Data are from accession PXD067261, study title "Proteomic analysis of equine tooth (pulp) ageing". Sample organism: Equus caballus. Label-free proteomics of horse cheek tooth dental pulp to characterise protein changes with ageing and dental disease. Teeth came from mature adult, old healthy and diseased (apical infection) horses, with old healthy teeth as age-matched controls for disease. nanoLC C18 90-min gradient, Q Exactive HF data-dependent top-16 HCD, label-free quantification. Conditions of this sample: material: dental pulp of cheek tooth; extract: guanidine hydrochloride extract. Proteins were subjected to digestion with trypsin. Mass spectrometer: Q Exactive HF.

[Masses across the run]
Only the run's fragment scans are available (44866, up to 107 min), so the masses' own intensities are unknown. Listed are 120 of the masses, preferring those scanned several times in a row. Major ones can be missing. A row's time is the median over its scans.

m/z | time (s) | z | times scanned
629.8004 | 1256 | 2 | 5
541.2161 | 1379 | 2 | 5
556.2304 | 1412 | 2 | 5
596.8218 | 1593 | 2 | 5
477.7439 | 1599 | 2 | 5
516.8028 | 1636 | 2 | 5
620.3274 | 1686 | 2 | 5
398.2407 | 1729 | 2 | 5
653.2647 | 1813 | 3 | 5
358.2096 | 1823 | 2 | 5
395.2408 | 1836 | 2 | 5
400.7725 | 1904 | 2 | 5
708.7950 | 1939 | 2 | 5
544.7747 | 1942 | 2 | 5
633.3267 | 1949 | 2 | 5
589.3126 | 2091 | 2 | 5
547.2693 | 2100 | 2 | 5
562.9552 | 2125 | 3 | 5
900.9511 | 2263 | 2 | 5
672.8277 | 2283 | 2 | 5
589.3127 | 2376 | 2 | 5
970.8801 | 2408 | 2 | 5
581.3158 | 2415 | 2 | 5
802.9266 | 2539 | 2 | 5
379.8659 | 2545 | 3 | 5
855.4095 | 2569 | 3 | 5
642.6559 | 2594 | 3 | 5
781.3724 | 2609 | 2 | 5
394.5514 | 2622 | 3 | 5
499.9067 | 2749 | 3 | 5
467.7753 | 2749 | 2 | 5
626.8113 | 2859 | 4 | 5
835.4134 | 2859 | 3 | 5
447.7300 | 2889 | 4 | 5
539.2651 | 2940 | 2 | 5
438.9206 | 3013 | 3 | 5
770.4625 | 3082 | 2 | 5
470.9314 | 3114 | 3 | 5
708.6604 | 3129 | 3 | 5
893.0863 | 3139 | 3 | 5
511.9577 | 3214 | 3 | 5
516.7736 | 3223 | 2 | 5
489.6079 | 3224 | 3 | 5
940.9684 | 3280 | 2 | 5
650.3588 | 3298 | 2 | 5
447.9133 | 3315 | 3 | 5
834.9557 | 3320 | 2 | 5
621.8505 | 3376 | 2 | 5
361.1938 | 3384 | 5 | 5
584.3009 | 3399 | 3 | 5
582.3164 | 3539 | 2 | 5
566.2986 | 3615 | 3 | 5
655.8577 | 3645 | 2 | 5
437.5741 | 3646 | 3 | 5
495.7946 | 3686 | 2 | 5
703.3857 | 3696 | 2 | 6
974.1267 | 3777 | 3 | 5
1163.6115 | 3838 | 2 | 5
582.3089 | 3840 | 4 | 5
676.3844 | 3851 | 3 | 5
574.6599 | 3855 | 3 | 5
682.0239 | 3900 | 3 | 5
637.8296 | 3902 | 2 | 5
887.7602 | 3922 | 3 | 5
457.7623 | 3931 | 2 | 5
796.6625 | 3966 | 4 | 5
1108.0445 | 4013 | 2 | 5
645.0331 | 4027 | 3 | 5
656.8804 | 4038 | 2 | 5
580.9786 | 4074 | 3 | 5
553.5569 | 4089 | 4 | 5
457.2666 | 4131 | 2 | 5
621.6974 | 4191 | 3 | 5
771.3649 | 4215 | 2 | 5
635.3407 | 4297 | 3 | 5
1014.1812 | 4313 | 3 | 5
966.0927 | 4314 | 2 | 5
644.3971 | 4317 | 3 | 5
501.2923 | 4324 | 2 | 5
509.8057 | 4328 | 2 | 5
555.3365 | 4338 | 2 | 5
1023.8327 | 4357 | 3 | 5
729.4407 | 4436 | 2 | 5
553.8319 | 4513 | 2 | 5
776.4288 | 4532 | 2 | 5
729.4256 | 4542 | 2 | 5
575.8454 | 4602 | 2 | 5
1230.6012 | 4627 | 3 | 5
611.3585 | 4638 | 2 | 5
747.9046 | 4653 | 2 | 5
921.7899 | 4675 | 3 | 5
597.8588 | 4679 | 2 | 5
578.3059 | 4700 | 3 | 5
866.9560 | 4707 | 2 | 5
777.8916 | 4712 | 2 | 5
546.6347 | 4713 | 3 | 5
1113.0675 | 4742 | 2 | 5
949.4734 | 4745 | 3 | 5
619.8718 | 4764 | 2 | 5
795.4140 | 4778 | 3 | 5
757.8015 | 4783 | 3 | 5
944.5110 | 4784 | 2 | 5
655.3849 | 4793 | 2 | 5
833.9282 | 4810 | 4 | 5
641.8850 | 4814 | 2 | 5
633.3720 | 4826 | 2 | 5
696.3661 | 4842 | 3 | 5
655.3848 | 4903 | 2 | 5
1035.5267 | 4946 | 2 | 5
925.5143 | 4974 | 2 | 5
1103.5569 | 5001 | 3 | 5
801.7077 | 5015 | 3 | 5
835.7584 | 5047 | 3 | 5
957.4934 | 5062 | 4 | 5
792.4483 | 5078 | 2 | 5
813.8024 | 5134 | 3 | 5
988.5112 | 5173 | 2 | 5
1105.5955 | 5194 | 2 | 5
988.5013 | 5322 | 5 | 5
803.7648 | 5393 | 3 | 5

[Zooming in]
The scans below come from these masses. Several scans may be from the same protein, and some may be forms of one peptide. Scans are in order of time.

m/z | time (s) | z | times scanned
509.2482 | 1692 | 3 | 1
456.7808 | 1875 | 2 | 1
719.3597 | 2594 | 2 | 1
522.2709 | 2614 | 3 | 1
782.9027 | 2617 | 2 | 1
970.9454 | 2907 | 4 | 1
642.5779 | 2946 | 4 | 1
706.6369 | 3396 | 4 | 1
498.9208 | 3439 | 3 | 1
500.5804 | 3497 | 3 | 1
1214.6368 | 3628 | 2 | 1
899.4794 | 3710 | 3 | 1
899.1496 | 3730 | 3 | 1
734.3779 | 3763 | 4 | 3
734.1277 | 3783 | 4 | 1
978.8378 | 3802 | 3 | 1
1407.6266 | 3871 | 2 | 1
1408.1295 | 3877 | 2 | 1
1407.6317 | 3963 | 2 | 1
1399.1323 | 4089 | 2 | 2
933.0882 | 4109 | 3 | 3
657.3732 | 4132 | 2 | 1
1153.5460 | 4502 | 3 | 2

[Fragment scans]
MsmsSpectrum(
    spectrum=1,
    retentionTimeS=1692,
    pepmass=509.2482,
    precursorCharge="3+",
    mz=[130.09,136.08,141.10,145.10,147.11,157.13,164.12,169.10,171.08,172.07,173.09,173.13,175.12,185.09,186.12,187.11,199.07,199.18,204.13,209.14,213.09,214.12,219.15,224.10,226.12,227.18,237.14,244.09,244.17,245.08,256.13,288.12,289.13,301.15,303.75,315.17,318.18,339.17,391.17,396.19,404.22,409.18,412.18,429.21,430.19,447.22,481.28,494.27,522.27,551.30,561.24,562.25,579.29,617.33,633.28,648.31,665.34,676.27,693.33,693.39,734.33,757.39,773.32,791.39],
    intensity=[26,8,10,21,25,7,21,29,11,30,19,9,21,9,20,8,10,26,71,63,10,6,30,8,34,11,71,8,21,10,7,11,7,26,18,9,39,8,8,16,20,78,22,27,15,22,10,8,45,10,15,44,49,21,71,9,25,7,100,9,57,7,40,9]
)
Rank 1: HVGDLGNVTADENGK
Conf.: firm, 99%
Fragment ions:
130.09	y(1)-NH3
145.10	int TA-CO
147.11	y(1)
172.07	int GN
173.09	int TA
186.12	y(2)-H2O
187.11	y(2)-NH3
204.13	y(2)
209.14	a(2)
214.12	int NV
237.14	b(2)
244.09	int EN
245.08	int DE
288.12	int TAD
301.15	y(3)-NH3
315.17	int NVT
318.18	y(3)
391.17	b(4)-H2O
409.18	b(4)
429.21	y(4)-H2O
430.19	y(4)-NH3
447.22	y(4)
494.27	a(5)
522.27	b(5)
551.30	a(6)
562.25	y(5)
579.29	b(6)
633.28	y(6)
665.34	a(7)
693.33	b(7)
734.33	y(7)

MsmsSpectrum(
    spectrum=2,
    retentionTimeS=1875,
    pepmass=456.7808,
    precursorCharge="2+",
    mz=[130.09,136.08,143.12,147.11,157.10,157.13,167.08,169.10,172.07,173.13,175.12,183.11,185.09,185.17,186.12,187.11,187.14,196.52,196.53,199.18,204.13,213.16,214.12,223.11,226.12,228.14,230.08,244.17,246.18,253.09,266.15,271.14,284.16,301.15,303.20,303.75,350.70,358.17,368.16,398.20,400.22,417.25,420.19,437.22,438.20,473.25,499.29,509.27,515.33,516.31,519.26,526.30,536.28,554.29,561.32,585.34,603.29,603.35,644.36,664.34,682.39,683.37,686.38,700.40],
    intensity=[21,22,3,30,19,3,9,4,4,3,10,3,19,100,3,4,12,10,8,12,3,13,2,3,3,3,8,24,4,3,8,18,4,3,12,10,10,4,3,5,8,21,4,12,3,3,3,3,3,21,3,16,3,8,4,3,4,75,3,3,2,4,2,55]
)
Rank 1: LVPSVNGVK
Conf.: firm, 99%
Fragment ions:
130.09	y(1)-NH3
147.11	y(1)
157.10	int GV
167.08	int PS-H2O
169.10	int SV-H2O
172.07	int NG
185.09	int PS
185.17	a(2)
186.12	int VN-CO
187.11	int SV
213.16	b(2)
214.12	int VN
246.18	y(2)
266.15	int VPS-H2O
271.14	int VNG
284.16	int VPS
301.15	int SVN
303.20	y(3)
350.70	y(7)^2+
358.17	int SVNG
398.20	int PSVN
400.22	y(4)-NH3
417.25	y(4)
499.29	y(5)-NH3
516.31	y(5)
554.29	int PSVNGV
585.34	y(6)-H2O
603.35	y(6)
682.39	y(7)-H2O
683.37	y(7)-NH3
700.40	y(7)

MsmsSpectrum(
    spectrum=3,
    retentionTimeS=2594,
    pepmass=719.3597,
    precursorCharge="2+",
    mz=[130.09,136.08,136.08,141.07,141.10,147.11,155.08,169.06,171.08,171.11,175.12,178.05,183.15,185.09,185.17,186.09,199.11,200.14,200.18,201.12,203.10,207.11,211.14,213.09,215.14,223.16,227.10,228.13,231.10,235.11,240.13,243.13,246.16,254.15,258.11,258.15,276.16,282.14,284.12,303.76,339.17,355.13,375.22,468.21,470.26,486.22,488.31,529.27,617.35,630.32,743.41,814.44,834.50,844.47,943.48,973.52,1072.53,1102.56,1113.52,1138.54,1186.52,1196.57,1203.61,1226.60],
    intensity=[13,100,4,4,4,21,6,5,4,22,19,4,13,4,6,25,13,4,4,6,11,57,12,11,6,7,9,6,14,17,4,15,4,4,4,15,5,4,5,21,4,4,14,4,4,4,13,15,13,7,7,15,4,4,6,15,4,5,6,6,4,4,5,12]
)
Rank 1: AYTEENLELVEK
Conf.: firm, 99%
Fragment ions:
130.09	y(1)-NH3
136.08	imm(Y)
147.11	y(1)
200.14	int NL-CO
203.10	int TE-CO
207.11	a(2)
213.09	int TE-H2O
215.14	int LE-CO
228.13	int NL
231.10	int TE
235.11	b(2)
243.13	int LE
258.15	y(2)-H2O
276.16	y(2)
375.22	y(3)
470.26	int NLEL
486.22	int EENL
488.31	y(4)
617.35	y(5)
844.47	y(7)
973.52	y(8)
1102.56	y(9)
1203.61	y(10)

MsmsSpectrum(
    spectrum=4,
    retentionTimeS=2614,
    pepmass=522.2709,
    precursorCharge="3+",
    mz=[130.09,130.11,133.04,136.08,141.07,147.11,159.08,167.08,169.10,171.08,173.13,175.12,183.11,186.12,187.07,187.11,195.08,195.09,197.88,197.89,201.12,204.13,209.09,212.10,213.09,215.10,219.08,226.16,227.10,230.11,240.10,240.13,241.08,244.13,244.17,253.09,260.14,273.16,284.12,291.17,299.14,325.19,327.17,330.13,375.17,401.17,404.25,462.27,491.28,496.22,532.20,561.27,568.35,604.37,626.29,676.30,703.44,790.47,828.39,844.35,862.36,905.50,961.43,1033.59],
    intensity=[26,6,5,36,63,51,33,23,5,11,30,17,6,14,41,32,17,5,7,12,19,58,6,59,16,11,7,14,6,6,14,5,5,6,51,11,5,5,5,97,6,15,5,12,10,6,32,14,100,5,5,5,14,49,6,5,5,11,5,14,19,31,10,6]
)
Rank 1: ADVDMKDSVISLSGK
Conf.: firm, 99%
Fragment ions:
130.09	y(1)-NH3
147.11	y(1)
159.08	a(2)
173.13	int IS-CO
183.11	int IS-H2O
186.12	y(2)-H2O
187.07	b(2)
187.11	y(2)-NH3
201.12	int IS
204.13	y(2)
215.10	int DV
244.13	int KD
260.14	int MK
273.16	y(3)-H2O
291.17	y(3)
330.13	int DVD
375.17	int DMK
401.17	b(4)
404.25	y(4)
491.28	y(5)
532.20	b(5)
604.37	y(6)
703.44	y(7)
790.47	y(8)
844.35	b(8)-H2O
862.36	b(8)
905.50	y(9)
961.43	b(9)
1033.59	y(10)

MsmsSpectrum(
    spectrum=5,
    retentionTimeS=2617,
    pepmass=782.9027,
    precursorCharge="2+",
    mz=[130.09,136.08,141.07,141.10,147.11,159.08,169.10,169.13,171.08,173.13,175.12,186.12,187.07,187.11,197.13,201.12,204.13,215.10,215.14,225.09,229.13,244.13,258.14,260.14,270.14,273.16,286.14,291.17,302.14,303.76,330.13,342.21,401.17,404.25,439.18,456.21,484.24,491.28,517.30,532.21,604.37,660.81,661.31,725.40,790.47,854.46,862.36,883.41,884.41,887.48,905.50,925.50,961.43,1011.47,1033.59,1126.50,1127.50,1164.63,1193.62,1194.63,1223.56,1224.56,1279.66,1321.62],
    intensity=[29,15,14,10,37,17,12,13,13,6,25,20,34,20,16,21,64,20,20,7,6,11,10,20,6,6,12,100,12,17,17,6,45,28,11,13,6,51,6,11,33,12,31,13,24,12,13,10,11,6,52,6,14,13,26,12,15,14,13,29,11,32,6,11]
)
The same neutral mass as scan 4, at another charge and at about the same time. Recurring here: that scan's y(2), y(3), y(4), y(5), y(6), y(8), y(9) and y(10).
Rank 1: ADVDMKDSVISLSGK
Conf.: firm, 99%
Fragment ions:
130.09	y(1)-NH3
147.11	y(1)
159.08	a(2)
173.13	int IS-CO
186.12	y(2)-H2O
187.07	b(2)
187.11	y(2)-NH3
201.12	int IS
204.13	y(2)
215.10	int DV
244.13	int KD
258.14	a(3)
260.14	int MK
273.16	y(3)-H2O
286.14	b(3)
291.17	y(3)
302.14	int DSV
330.13	int DVD
401.17	b(4)
404.25	y(4)
491.28	y(5)
517.30	y(10)^2+
532.21	b(5)
604.37	y(6)
790.47	y(8)
862.36	b(8)
887.48	y(9)-H2O
905.50	y(9)
961.43	b(9)
1033.59	y(10)
1164.63	y(11)
1279.66	y(12)

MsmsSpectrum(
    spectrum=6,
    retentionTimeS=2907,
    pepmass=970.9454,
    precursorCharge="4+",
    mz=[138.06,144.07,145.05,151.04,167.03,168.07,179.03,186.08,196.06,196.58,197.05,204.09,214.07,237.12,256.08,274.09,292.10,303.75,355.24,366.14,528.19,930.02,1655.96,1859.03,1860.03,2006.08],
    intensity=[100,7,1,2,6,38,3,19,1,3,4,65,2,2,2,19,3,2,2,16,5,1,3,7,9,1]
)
Rank 1: no confident match

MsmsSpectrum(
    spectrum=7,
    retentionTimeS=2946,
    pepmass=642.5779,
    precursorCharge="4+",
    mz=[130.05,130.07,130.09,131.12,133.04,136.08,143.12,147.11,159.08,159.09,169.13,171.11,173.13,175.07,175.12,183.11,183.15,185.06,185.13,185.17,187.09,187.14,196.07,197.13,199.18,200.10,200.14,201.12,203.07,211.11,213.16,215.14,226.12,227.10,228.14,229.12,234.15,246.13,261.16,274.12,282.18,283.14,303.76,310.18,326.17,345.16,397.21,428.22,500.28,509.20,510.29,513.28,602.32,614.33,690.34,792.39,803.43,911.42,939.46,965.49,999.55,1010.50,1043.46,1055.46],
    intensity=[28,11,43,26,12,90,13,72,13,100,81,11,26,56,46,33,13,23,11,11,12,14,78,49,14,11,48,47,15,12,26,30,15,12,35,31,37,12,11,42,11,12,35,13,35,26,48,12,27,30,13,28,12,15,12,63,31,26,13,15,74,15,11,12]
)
Rank 1: VWAHYEEQPVEVTPVLEEKER
Conf.: good, 90%
Fragment ions:
136.08	imm(Y)
159.09	imm(W)
175.12	y(1)
326.17	int PVE
500.28	y(8)^2+
690.34	y(5)
803.43	y(6)
999.55	y(8)
1043.46	b(8)

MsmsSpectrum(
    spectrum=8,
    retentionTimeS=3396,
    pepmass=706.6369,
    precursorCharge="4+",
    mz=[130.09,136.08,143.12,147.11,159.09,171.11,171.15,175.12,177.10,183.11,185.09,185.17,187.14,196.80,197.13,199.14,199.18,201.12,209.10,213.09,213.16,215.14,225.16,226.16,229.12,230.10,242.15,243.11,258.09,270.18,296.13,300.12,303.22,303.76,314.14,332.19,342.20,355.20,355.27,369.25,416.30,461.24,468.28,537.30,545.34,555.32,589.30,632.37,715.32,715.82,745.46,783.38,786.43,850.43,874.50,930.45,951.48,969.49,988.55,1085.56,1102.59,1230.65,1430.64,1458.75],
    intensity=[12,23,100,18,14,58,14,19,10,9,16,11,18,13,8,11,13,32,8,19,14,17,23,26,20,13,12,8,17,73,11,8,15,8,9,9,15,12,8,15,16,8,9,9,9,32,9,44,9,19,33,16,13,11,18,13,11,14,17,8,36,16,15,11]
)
Rank 1: AVPKEISPDTTLLDLQNNEISELRK
Conf.: firm, 99%
Fragment ions:
130.09	y(1)-NH3
143.12	a(2)
147.11	y(1)
171.11	b(2)
296.13	int PDT-H2O
300.12	int SPD
303.22	y(2)
314.14	int PDT
342.20	int LLD
355.20	int PKE
416.30	y(3)
468.28	int PKEI
545.34	y(4)
555.32	int PKEIS
632.37	y(5)
745.46	y(6)
786.43	y(13)^2+
874.50	y(7)
988.55	y(8)
1085.56	y(9)-NH3
1102.59	y(9)
1230.65	y(10)
1458.75	y(12)

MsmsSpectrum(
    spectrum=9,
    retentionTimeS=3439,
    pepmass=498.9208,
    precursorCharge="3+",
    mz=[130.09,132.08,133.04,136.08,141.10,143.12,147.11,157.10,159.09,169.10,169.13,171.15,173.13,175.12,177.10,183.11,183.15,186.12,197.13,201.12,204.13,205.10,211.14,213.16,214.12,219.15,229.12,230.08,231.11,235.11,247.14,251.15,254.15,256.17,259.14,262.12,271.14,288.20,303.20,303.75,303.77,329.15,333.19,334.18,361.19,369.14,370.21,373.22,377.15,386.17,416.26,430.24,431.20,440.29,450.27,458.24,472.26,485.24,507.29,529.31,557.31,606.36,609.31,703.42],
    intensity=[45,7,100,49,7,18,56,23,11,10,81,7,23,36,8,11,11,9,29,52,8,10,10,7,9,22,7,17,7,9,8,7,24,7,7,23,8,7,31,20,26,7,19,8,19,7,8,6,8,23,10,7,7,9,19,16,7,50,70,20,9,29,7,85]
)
Rank 1: VGVNDFC[+57.0215]PVGFGVK
Conf.: firm, 99%
Fragment ions:
130.09	y(1)-NH3
133.04	imm(C(cam))
147.11	y(1)
157.10	b(2)
254.15	y(5)^2+
256.17	b(3)
262.12	int GFG
271.14	int GVN
303.20	y(3)
329.15	int VND
361.19	int VGFG
370.21	b(4)
377.15	int NDF
386.17	int GVND
450.27	y(4)
458.24	int PVGFG
485.24	b(5)
507.29	y(5)
557.31	int PVGFGV
606.36	y(6)
703.42	y(7)

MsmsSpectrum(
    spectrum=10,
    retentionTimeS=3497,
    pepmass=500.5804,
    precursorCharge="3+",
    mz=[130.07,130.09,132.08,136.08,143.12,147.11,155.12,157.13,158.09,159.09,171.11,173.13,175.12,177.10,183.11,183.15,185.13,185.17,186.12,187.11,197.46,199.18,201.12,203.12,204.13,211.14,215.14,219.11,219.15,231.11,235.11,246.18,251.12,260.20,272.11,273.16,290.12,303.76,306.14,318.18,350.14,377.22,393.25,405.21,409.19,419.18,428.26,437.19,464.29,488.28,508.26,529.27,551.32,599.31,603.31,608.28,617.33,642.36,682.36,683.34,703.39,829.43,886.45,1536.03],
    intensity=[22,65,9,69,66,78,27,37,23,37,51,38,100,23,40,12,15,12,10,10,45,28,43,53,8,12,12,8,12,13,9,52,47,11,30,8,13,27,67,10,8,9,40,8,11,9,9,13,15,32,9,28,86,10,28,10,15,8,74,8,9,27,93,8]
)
Rank 1: unknown

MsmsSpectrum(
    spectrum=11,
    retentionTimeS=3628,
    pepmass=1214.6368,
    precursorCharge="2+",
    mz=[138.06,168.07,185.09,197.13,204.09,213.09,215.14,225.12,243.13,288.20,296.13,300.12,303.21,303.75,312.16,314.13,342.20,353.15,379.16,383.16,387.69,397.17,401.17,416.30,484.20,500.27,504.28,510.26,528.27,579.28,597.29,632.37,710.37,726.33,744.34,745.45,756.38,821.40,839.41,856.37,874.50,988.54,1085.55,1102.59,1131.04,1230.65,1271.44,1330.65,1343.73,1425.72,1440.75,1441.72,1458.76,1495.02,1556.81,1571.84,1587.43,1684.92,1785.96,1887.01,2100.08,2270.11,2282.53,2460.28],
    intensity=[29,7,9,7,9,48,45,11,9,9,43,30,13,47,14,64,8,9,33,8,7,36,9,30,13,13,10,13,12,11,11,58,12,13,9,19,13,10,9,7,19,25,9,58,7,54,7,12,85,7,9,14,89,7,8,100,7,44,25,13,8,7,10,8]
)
Relative to scan 8, the neutral mass is about 395.26 Da lighter. The peaks in common include scan 8's y(3), y(5), y(6), y(7), y(8), y(9), y(10) and y(12).
Rank 1: EISPDTTLLDLQNNEISELRK
Conf.: firm, 99%
Fragment ions:
185.09	int SP
213.09	int PD
215.14	a(2)
225.12	b(2)-H2O
243.13	b(2)
296.13	int PDT-H2O
300.12	int SPD
303.21	y(2)
312.16	b(3)-H2O
314.13	int PDT
342.20	int LLD
401.17	int SPDT
416.30	y(3)
528.27	int PDTTL
632.37	y(5)
726.33	b(7)-H2O
744.34	b(7)
745.45	y(6)
839.41	b(8)-H2O
874.50	y(7)
988.54	y(8)
1102.59	y(9)
1230.65	y(10)
1343.73	y(11)
1440.75	y(12)-H2O
1441.72	y(12)-NH3
1458.76	y(12)
1571.84	y(13)
1684.92	y(14)
1785.96	y(15)
1887.01	y(16)

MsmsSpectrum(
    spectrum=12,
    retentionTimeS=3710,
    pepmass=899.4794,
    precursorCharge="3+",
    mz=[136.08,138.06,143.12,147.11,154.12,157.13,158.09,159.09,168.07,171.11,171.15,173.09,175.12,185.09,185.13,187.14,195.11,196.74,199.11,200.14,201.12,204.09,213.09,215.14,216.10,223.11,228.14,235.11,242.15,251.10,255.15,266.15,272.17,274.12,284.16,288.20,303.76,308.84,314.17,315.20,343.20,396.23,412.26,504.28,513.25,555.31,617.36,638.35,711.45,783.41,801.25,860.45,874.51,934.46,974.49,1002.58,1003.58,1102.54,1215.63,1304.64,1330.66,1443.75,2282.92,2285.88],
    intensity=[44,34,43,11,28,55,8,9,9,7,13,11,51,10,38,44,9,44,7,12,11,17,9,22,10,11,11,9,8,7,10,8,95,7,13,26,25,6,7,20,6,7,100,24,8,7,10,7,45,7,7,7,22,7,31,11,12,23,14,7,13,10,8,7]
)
Rank 1: AVPKEISPDTTLLDLQNNEISELR with an M+1 precursor
Conf.: good, 90%
Fragment ions:
143.12	a(2)
158.09	y(1)-NH3
171.11	b(2)
175.12	y(1)
288.20	y(2)
504.28	y(4)
555.31	int PKEIS
617.36	y(5)
860.45	y(7)
974.49	y(8)
1102.54	y(9)
1215.63	y(10)
1330.66	y(11)
1443.75	y(12)

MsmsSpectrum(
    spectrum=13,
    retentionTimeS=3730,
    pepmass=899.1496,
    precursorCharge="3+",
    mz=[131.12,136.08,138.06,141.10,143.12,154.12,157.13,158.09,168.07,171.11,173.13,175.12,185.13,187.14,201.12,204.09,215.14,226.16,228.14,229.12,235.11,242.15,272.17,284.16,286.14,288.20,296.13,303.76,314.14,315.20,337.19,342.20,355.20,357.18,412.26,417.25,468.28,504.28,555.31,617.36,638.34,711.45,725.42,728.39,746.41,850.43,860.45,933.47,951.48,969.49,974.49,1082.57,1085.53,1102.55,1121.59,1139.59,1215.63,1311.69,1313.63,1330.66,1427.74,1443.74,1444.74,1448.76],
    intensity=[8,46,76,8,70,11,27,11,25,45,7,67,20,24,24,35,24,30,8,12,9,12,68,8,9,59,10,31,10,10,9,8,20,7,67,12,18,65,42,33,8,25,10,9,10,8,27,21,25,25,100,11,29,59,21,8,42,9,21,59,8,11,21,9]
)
Compared with scan 8, the neutral mass is about 128.09 Da lighter. The peaks in common include scan 8's b(2). Moved by the same mass: scan 8's y(2) to 175.12 (y(1) here), y(3) to 288.20 (y(2) here), y(4) to 417.25 (y(3) here), y(5) to 504.28 (y(4) here), y(6) to 617.36 (y(5) here).
Rank 1: AVPKEISPDTTLLDLQNNEISELR
Conf.: firm, 99%
Fragment ions:
143.12	a(2)
158.09	y(1)-NH3
171.11	b(2)
173.13	int IS-CO
175.12	y(1)
187.14	int TL-CO
201.12	int IS
215.14	int TL
226.16	int PK
229.12	int LD
242.15	int LQ
288.20	y(2)
296.13	int PDT-H2O
314.14	int PDT
337.19	int PKE-H2O
342.20	int LLD
355.20	int PKE
357.18	int DLQ
417.25	y(3)
468.28	int PKEI
504.28	y(4)
555.31	int PKEIS
617.36	y(5)
725.42	b(7)
728.39	y(6)-H2O
746.41	y(6)
860.45	y(7)
974.49	y(8)
1085.53	y(9)-NH3
1102.55	y(9)
1121.59	b(11)-H2O
1139.59	b(11)
1215.63	y(10)
1313.63	y(11)-NH3
1330.66	y(11)
1443.74	y(12)

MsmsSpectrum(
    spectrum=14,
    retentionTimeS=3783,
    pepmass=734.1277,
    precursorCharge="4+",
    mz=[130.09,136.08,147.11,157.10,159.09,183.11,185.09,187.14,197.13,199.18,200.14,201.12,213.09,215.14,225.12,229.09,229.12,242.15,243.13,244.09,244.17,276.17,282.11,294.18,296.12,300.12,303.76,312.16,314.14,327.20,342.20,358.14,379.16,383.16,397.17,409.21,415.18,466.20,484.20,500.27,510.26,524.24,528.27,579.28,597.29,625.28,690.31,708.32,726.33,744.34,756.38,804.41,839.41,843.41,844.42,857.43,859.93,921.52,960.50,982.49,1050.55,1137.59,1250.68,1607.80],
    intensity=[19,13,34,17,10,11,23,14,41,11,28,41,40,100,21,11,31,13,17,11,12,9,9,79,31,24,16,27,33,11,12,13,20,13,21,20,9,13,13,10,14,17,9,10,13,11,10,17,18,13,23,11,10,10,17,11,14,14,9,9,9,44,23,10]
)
Compared with scan 11, the neutral mass is about 505.22 Da heavier. Shared peaks include scan 11's b(2) and b(7). Moved by the same mass: that scan's y(3) to 921.52 (y(7) here), y(5) to 1137.59 (y(9) here), y(6) to 1250.68 (y(10) here), y(9) to 1607.80 (y(13) here).
Rank 1: EISPDTTLLDLQNNEISELRKDDFK
Conf.: firm, 99%
Fragment ions:
130.09	y(1)-NH3
147.11	y(1)
157.10	int SP-CO
183.11	int IS-H2O
185.09	int SP
201.12	int IS
213.09	int PD
215.14	a(2)
225.12	b(2)-H2O
229.09	int NN
229.12	int LD
242.15	int LQ
243.13	b(2)
244.09	int NE
276.17	y(2)-H2O
282.11	int SPD-H2O
294.18	y(2)
296.12	int PDT-H2O
300.12	int SPD
312.16	b(3)-H2O
314.14	int PDT
342.20	int LLD
358.14	int NNE
409.21	y(3)
415.18	int PDTT
524.24	y(4)
528.27	int PDTTL
625.28	b(6)-H2O
726.33	b(7)-H2O
744.34	b(7)
804.41	y(13)^2+
839.41	b(8)-H2O
857.43	b(8)
859.93	y(14)-NH3^2+
921.52	y(7)
982.49	y(16)^2+
1137.59	y(9)
1250.68	y(10)
1607.80	y(13)

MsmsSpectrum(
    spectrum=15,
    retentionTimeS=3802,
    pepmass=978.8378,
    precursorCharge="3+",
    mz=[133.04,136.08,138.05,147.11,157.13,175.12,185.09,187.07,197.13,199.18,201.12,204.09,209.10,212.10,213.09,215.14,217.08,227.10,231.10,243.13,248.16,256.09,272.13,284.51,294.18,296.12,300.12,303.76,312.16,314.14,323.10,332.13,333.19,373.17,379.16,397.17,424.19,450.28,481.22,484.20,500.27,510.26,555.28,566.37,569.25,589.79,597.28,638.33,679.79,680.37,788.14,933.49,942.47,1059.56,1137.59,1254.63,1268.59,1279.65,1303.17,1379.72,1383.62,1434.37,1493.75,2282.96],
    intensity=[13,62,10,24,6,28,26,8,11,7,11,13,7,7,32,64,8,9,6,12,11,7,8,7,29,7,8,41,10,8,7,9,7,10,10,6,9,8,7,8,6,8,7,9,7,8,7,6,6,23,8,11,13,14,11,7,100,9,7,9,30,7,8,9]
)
Rank 1: EISPDTTLLDLQNNEISELRKDDFK with an M+1 precursor
Conf.: tentative, 40%
Alternatives: EISPDTTLLDLQN[+0.9840]NEISELRKDDFK (speculative, 25%); EISPDTTLLDLQNN[+0.9840]EISELRKDDFK (speculative, 15%); EISPDTTLLDLQ[+0.9840]NNEISELRKDDFK (speculative, 5%)
Fragment ions, taking the likeliest candidate:
147.11	y(1)
215.14	a(2)
243.13	b(2)
294.18	y(2)
312.16	b(3)-H2O
1137.59	y(9)
1254.63	b(22)-NH3^2+
1379.72	y(11)
1493.75	y(12)

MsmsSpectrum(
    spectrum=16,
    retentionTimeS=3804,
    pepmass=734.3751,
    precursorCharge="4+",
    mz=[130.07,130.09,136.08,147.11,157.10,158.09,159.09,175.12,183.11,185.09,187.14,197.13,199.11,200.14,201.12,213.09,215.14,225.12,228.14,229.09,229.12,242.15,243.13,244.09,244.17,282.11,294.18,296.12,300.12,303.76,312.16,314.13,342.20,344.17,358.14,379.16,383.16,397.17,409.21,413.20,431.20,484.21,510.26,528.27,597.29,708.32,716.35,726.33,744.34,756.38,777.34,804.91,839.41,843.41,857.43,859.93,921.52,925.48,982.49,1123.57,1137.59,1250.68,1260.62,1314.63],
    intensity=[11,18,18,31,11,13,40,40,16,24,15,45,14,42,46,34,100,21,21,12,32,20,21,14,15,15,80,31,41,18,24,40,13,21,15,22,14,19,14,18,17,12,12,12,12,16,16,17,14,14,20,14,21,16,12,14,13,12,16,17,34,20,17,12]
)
Rank 1: EISPDTTLLDLQN[+0.9840]NEISELRKDDFK
Conf.: speculative, 30%
Alternatives: EISPDTTLLDLQNN[+0.9840]EISELRKDDFK (speculative, 30%); EISPDTTLLDLQNNEISELRKDDFK with an M+1 precursor (speculative, 25%)
Fragment ions, taking the likeliest candidate:
130.09	y(1)-NH3
147.11	y(1)
215.14	a(2)
225.12	b(2)-H2O
243.13	b(2)
282.11	int SPD-H2O
294.18	y(2)
296.12	int PDT-H2O
300.12	int SPD
312.16	b(3)-H2O
314.13	int PDT
342.20	int LLD
358.14	int QN[+0.9840]N
409.21	y(3)
413.20	int ISPD
528.27	int PDTTL
716.35	a(7)
726.33	b(7)-H2O
744.34	b(7)
804.91	y(13)^2+
839.41	b(8)-H2O
857.43	b(8)
859.93	y(14)-H2O^2+
921.52	y(7)
925.48	y(15)^2+
1137.59	y(9)
1250.68	y(10)

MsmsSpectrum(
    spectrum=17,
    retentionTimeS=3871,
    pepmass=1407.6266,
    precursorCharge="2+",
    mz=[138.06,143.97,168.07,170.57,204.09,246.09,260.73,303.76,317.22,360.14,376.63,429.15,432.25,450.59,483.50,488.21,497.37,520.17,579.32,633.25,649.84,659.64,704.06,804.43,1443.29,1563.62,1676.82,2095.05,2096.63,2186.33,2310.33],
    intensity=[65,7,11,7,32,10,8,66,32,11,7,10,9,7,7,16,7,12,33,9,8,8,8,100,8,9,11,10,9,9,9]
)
Rank 1: NMNC[+57.0215]IEM[+15.9949]GGNPLENSGFQPGAFDGLK with an M+1 precursor
Conf.: fair, 75%
Alternatives: NMNC[+57.0215]IEMGGNP[+15.9949]LENSGFQPGAFDGLK with an M+1 precursor (speculative, 10%)
Fragment ions, taking the likeliest candidate:
246.09	b(2)
317.22	y(3)
360.14	b(3)
432.25	y(4)
488.21	int PGAFD
520.17	b(4)
579.32	y(5)
633.25	b(5)
804.43	y(8)
1676.82	y(16)

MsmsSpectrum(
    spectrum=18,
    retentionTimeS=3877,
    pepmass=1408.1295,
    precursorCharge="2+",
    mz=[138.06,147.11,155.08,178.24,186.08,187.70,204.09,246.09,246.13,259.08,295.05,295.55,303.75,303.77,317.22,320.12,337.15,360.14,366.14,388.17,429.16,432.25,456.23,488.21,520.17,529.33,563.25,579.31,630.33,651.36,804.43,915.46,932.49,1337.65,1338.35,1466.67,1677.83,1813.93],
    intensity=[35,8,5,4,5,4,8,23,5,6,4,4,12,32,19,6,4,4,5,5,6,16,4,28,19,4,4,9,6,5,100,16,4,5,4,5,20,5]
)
Rank 1: NMNC[+57.0215]IEM[+15.9949]GGNPLENSGFQPGAFDGLK with an M+2 precursor
Conf.: tentative, 60%
Alternatives: NMNC[+57.0215]IEMGGNP[+15.9949]LENSGFQPGAFDGLK with an M+2 precursor (speculative, 25%)
Fragment ions, taking the likeliest candidate:
147.11	y(1)
155.08	int PG
246.09	b(2)
317.22	y(3)
320.12	int FDG
360.14	b(3)
388.17	int NC[+57.0215]I
432.25	y(4)
488.21	int PGAFD
520.17	b(4)
579.31	y(5)
804.43	y(8)
915.46	y(9)-NH3
932.49	y(9)
1337.65	y(13)

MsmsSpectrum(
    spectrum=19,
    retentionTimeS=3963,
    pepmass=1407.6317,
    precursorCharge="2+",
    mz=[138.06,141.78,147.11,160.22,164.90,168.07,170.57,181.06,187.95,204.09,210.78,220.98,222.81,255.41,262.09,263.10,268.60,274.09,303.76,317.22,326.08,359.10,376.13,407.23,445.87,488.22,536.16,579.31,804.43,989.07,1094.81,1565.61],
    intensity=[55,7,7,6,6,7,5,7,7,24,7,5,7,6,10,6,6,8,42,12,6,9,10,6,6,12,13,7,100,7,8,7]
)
Rank 1: NM[+15.9949]NC[+57.0215]IEMGGNPLENSGFQPGAFDGLK with an M+1 precursor
Conf.: good, 85%
Fragment ions:
147.11	y(1)
262.09	b(2)
317.22	y(3)
359.10	b(3)-NH3
376.13	b(3)
488.22	int PGAFD
536.16	b(4)
579.31	y(5)
804.43	y(8)

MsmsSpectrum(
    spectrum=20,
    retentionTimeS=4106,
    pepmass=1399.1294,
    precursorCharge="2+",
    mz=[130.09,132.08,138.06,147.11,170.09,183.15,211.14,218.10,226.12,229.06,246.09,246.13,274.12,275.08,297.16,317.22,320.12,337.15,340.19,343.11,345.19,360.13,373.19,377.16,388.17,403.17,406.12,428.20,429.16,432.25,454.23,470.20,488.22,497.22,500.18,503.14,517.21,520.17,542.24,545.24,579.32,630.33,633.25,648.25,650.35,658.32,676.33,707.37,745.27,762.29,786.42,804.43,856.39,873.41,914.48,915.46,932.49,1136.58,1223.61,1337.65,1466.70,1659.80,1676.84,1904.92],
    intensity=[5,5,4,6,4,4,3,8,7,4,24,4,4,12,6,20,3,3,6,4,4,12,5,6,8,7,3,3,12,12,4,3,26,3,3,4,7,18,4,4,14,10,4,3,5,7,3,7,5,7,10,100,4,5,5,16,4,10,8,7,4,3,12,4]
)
Rank 1: NMNC[+57.0215]IEMGGNPLENSGFQPGAFDGLK
Conf.: firm, 99%
Fragment ions:
130.09	y(1)-NH3
147.11	y(1)
183.15	int PL-CO
211.14	int PL
218.10	a(2)
226.12	int QP
229.06	b(2)-NH3
246.09	b(2)
246.13	int C[+57.0215]I-CO
274.12	int C[+57.0215]I
275.08	int NC[+57.0215]
317.22	y(3)
320.12	int FDG
340.19	int PLE
343.11	b(3)-NH3
360.13	b(3)
373.19	int FQP
388.17	int NC[+57.0215]I
403.17	int C[+57.0215]IE
406.12	int MNC[+57.0215]
432.25	y(4)
454.23	int NPLE
488.22	int PGAFD
503.14	b(4)-NH3
517.21	int NC[+57.0215]IE
520.17	b(4)
545.24	int PGAFDG
579.32	y(5)
633.25	b(5)
650.35	y(6)
707.37	y(7)
745.27	b(6)-NH3
762.29	b(6)
786.42	y(8)-H2O
804.43	y(8)
914.48	y(9)-H2O
915.46	y(9)-NH3
932.49	y(9)
1136.58	y(11)
1223.61	y(12)
1337.65	y(13)
1466.70	y(14)
1659.80	y(16)-NH3
1676.84	y(16)
1904.92	y(19)

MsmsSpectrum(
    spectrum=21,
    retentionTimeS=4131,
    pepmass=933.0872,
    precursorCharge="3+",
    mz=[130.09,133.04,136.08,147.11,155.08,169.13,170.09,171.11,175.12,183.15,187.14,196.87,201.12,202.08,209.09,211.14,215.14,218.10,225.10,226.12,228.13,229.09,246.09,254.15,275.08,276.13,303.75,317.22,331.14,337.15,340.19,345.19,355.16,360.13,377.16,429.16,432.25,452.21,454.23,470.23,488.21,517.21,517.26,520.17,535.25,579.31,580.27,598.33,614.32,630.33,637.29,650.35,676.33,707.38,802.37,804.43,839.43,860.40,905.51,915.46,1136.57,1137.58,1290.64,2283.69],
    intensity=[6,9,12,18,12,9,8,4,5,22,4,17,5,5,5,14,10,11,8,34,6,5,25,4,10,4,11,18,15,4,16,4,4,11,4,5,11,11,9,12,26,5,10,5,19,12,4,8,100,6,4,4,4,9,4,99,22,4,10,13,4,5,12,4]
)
Same neutral mass as scan 20, at another charge and at about the same time. Shared peaks include that scan's y(1), y(3), y(4), y(5), y(6), y(7), y(8) and y(11).
Rank 1: NMNC[+57.0215]IEMGGNPLENSGFQPGAFDGLK
Conf.: good, 90%
Fragment ions:
130.09	y(1)-NH3
133.04	imm(C(cam))
147.11	y(1)
218.10	a(2)
226.12	int PGA
229.09	int GGN
246.09	b(2)
276.13	int GAF
317.22	y(3)
340.19	int PLE
360.13	b(3)
432.25	y(4)
454.23	int NPLE
488.21	int PGAFD
517.21	int NC[+57.0215]IE
520.17	b(4)
579.31	y(5)
650.35	y(6)
707.38	y(7)
804.43	y(8)
915.46	y(9)-NH3
1136.57	y(11)
1137.58	y(11) 13C

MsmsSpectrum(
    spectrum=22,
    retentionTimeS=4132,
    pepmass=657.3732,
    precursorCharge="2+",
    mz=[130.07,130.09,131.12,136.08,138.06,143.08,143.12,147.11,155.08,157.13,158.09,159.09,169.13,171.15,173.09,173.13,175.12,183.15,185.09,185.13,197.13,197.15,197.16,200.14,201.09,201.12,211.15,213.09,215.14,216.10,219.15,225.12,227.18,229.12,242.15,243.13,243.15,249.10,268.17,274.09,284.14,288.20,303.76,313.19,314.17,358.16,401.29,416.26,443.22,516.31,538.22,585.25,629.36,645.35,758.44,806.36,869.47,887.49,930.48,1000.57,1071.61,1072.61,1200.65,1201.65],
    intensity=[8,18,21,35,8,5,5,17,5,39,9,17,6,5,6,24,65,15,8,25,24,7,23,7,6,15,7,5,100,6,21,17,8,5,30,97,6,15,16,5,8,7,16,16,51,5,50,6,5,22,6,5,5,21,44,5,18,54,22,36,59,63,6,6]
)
Rank 1: IQ[+0.9840]AIELEDLLR
Conf.: firm, 98%
Fragment ions:
157.13	int AI-CO
158.09	y(1)-NH3
173.09	int Q[+0.9840]A-CO
175.12	y(1)
185.13	int AI
201.09	int Q[+0.9840]A
201.12	int DL-CO
215.14	a(2)
225.12	b(2)-H2O
227.18	int LL
229.12	int DL
243.13	b(2)
288.20	y(2)
314.17	b(3)
358.16	int LED
401.29	y(3)
443.22	int Q[+0.9840]AIE
516.31	y(4)
645.35	y(5)
758.44	y(6)
869.47	y(7)-H2O
887.49	y(7)
1000.57	y(8)
1071.61	y(9)
1072.61	y(9) 13C
1200.65	y(10)
1201.65	y(10) 13C

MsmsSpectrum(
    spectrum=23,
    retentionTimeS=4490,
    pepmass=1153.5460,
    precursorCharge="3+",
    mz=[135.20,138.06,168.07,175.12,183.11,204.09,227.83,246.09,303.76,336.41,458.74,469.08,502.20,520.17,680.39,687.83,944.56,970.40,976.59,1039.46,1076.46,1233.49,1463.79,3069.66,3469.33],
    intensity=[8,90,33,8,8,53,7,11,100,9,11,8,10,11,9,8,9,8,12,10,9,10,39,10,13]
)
Rank 1: NMNC[+57.0215]IEMGGNPLENSGFQPGAFDGLKLNYLR with an M+2 precursor
Conf.: speculative, 30%
Alternatives: NMNC[+57.0215]IEMGGNPLEN[+0.9840]SGFQPGAFDGLKLNYLR with an M+1 precursor (speculative, 10%); NMNC[+57.0215]IEMGGN[+0.9840]PLENSGFQPGAFDGLKLNYLR with an M+1 precursor (speculative, 10%)
Fragment ions, taking the likeliest candidate:
175.12	y(1)
246.09	b(2)
520.17	b(4)
976.59	y(8)
1463.79	y(13)

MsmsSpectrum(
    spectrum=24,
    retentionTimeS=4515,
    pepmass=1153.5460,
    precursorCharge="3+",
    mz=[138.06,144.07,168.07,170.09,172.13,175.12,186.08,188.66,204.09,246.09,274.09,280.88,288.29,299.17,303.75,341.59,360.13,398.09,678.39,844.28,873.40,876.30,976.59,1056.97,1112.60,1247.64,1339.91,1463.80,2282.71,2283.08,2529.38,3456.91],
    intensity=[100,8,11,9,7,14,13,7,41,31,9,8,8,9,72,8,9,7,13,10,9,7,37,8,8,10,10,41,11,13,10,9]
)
Rank 1: NMNC[+57.0215]IEMGGNPLENSGFQPGAFDGLKLNYLR with an M+2 precursor
Conf.: speculative, 30%
Alternatives: NMNC[+57.0215]IEMGGNPLEN[+0.9840]SGFQPGAFDGLKLNYLR with an M+1 precursor (speculative, 10%); NMNC[+57.0215]IEMGGN[+0.9840]PLENSGFQPGAFDGLKLNYLR with an M+1 precursor (speculative, 10%)
Fragment ions, taking the likeliest candidate:
175.12	y(1)
246.09	b(2)
360.13	b(3)
678.39	y(5)
976.59	y(8)
1463.80	y(13)

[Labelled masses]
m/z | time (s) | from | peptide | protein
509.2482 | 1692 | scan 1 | HVGDLGNVTADENGK | SOD1
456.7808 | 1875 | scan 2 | LVPSVNGVK | MTHFD1
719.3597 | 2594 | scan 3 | AYTEENLELVEK | MTHFD1
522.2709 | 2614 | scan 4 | ADVDMKDSVISLSGK | SOD1
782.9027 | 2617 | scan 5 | ADVDMKDSVISLSGK | SOD1
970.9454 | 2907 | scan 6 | no label | -
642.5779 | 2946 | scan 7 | VWAHYEEQPVEVTPVLEEKER | SND1
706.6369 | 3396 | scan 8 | AVPKEISPDTTLLDLQNNEISELRK | BGN
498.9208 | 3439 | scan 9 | VGVNDFC[+57.0215]PVGFGVK | BGN
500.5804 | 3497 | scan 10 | no label | -
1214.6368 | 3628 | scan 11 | EISPDTTLLDLQNNEISELRK | BGN
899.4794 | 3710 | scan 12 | AVPKEISPDTTLLDLQNNEISELR with an M+1 precursor | BGN
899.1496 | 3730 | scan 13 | AVPKEISPDTTLLDLQNNEISELR | BGN
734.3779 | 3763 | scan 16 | EISPDTTLLDLQN[+0.9840]NEISELRKDDFK (modification uncertain) | BGN
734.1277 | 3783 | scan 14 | EISPDTTLLDLQNNEISELRKDDFK | BGN
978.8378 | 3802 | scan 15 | EISPDTTLLDLQNNEISELRKDDFK with an M+1 precursor (uncertain) | BGN
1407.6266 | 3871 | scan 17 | NMNC[+57.0215]IEM[+15.9949]GGNPLENSGFQPGAFDGLK with an M+1 precursor (site uncertain) | BGN
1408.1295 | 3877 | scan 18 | NMNC[+57.0215]IEM[+15.9949]GGNPLENSGFQPGAFDGLK with an M+2 precursor (site uncertain) | BGN
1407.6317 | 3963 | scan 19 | NM[+15.9949]NC[+57.0215]IEMGGNPLENSGFQPGAFDGLK with an M+1 precursor | BGN
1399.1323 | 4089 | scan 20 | NMNC[+57.0215]IEMGGNPLENSGFQPGAFDGLK | BGN
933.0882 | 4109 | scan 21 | NMNC[+57.0215]IEMGGNPLENSGFQPGAFDGLK | BGN
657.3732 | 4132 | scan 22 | IQ[+0.9840]AIELEDLLR | BGN
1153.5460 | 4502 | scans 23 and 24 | NMNC[+57.0215]IEMGGNPLENSGFQPGAFDGLKLNYLR with an M+2 precursor (only a guess) | BGN, if the peptide is right

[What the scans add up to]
- Scans 1, 4 and 5: 2 peptides of Superoxide dismutase [Cu-Zn] (SOD1, P00443). These scans cover residues 81-110 of its 154 residues.
- Scans 2 and 3: 2 peptides of C-1-tetrahydrofolate synthase, cytoplasmic (MTHFD1, A0A9L0SVF2). These scans cover residues 479-487 and 722-733 of its 941 residues.
- Scans 8, 9, 11, 12, 13, 14, 15, 16, 17, 18, 19, 20, 21 and 22: 7 peptides of Biglycan (BGN, O46403). These scans cover residues 87-115, 188-213, 245-255 and 319-332 of its 372 residues. Scans 23 and 24 may belong here too.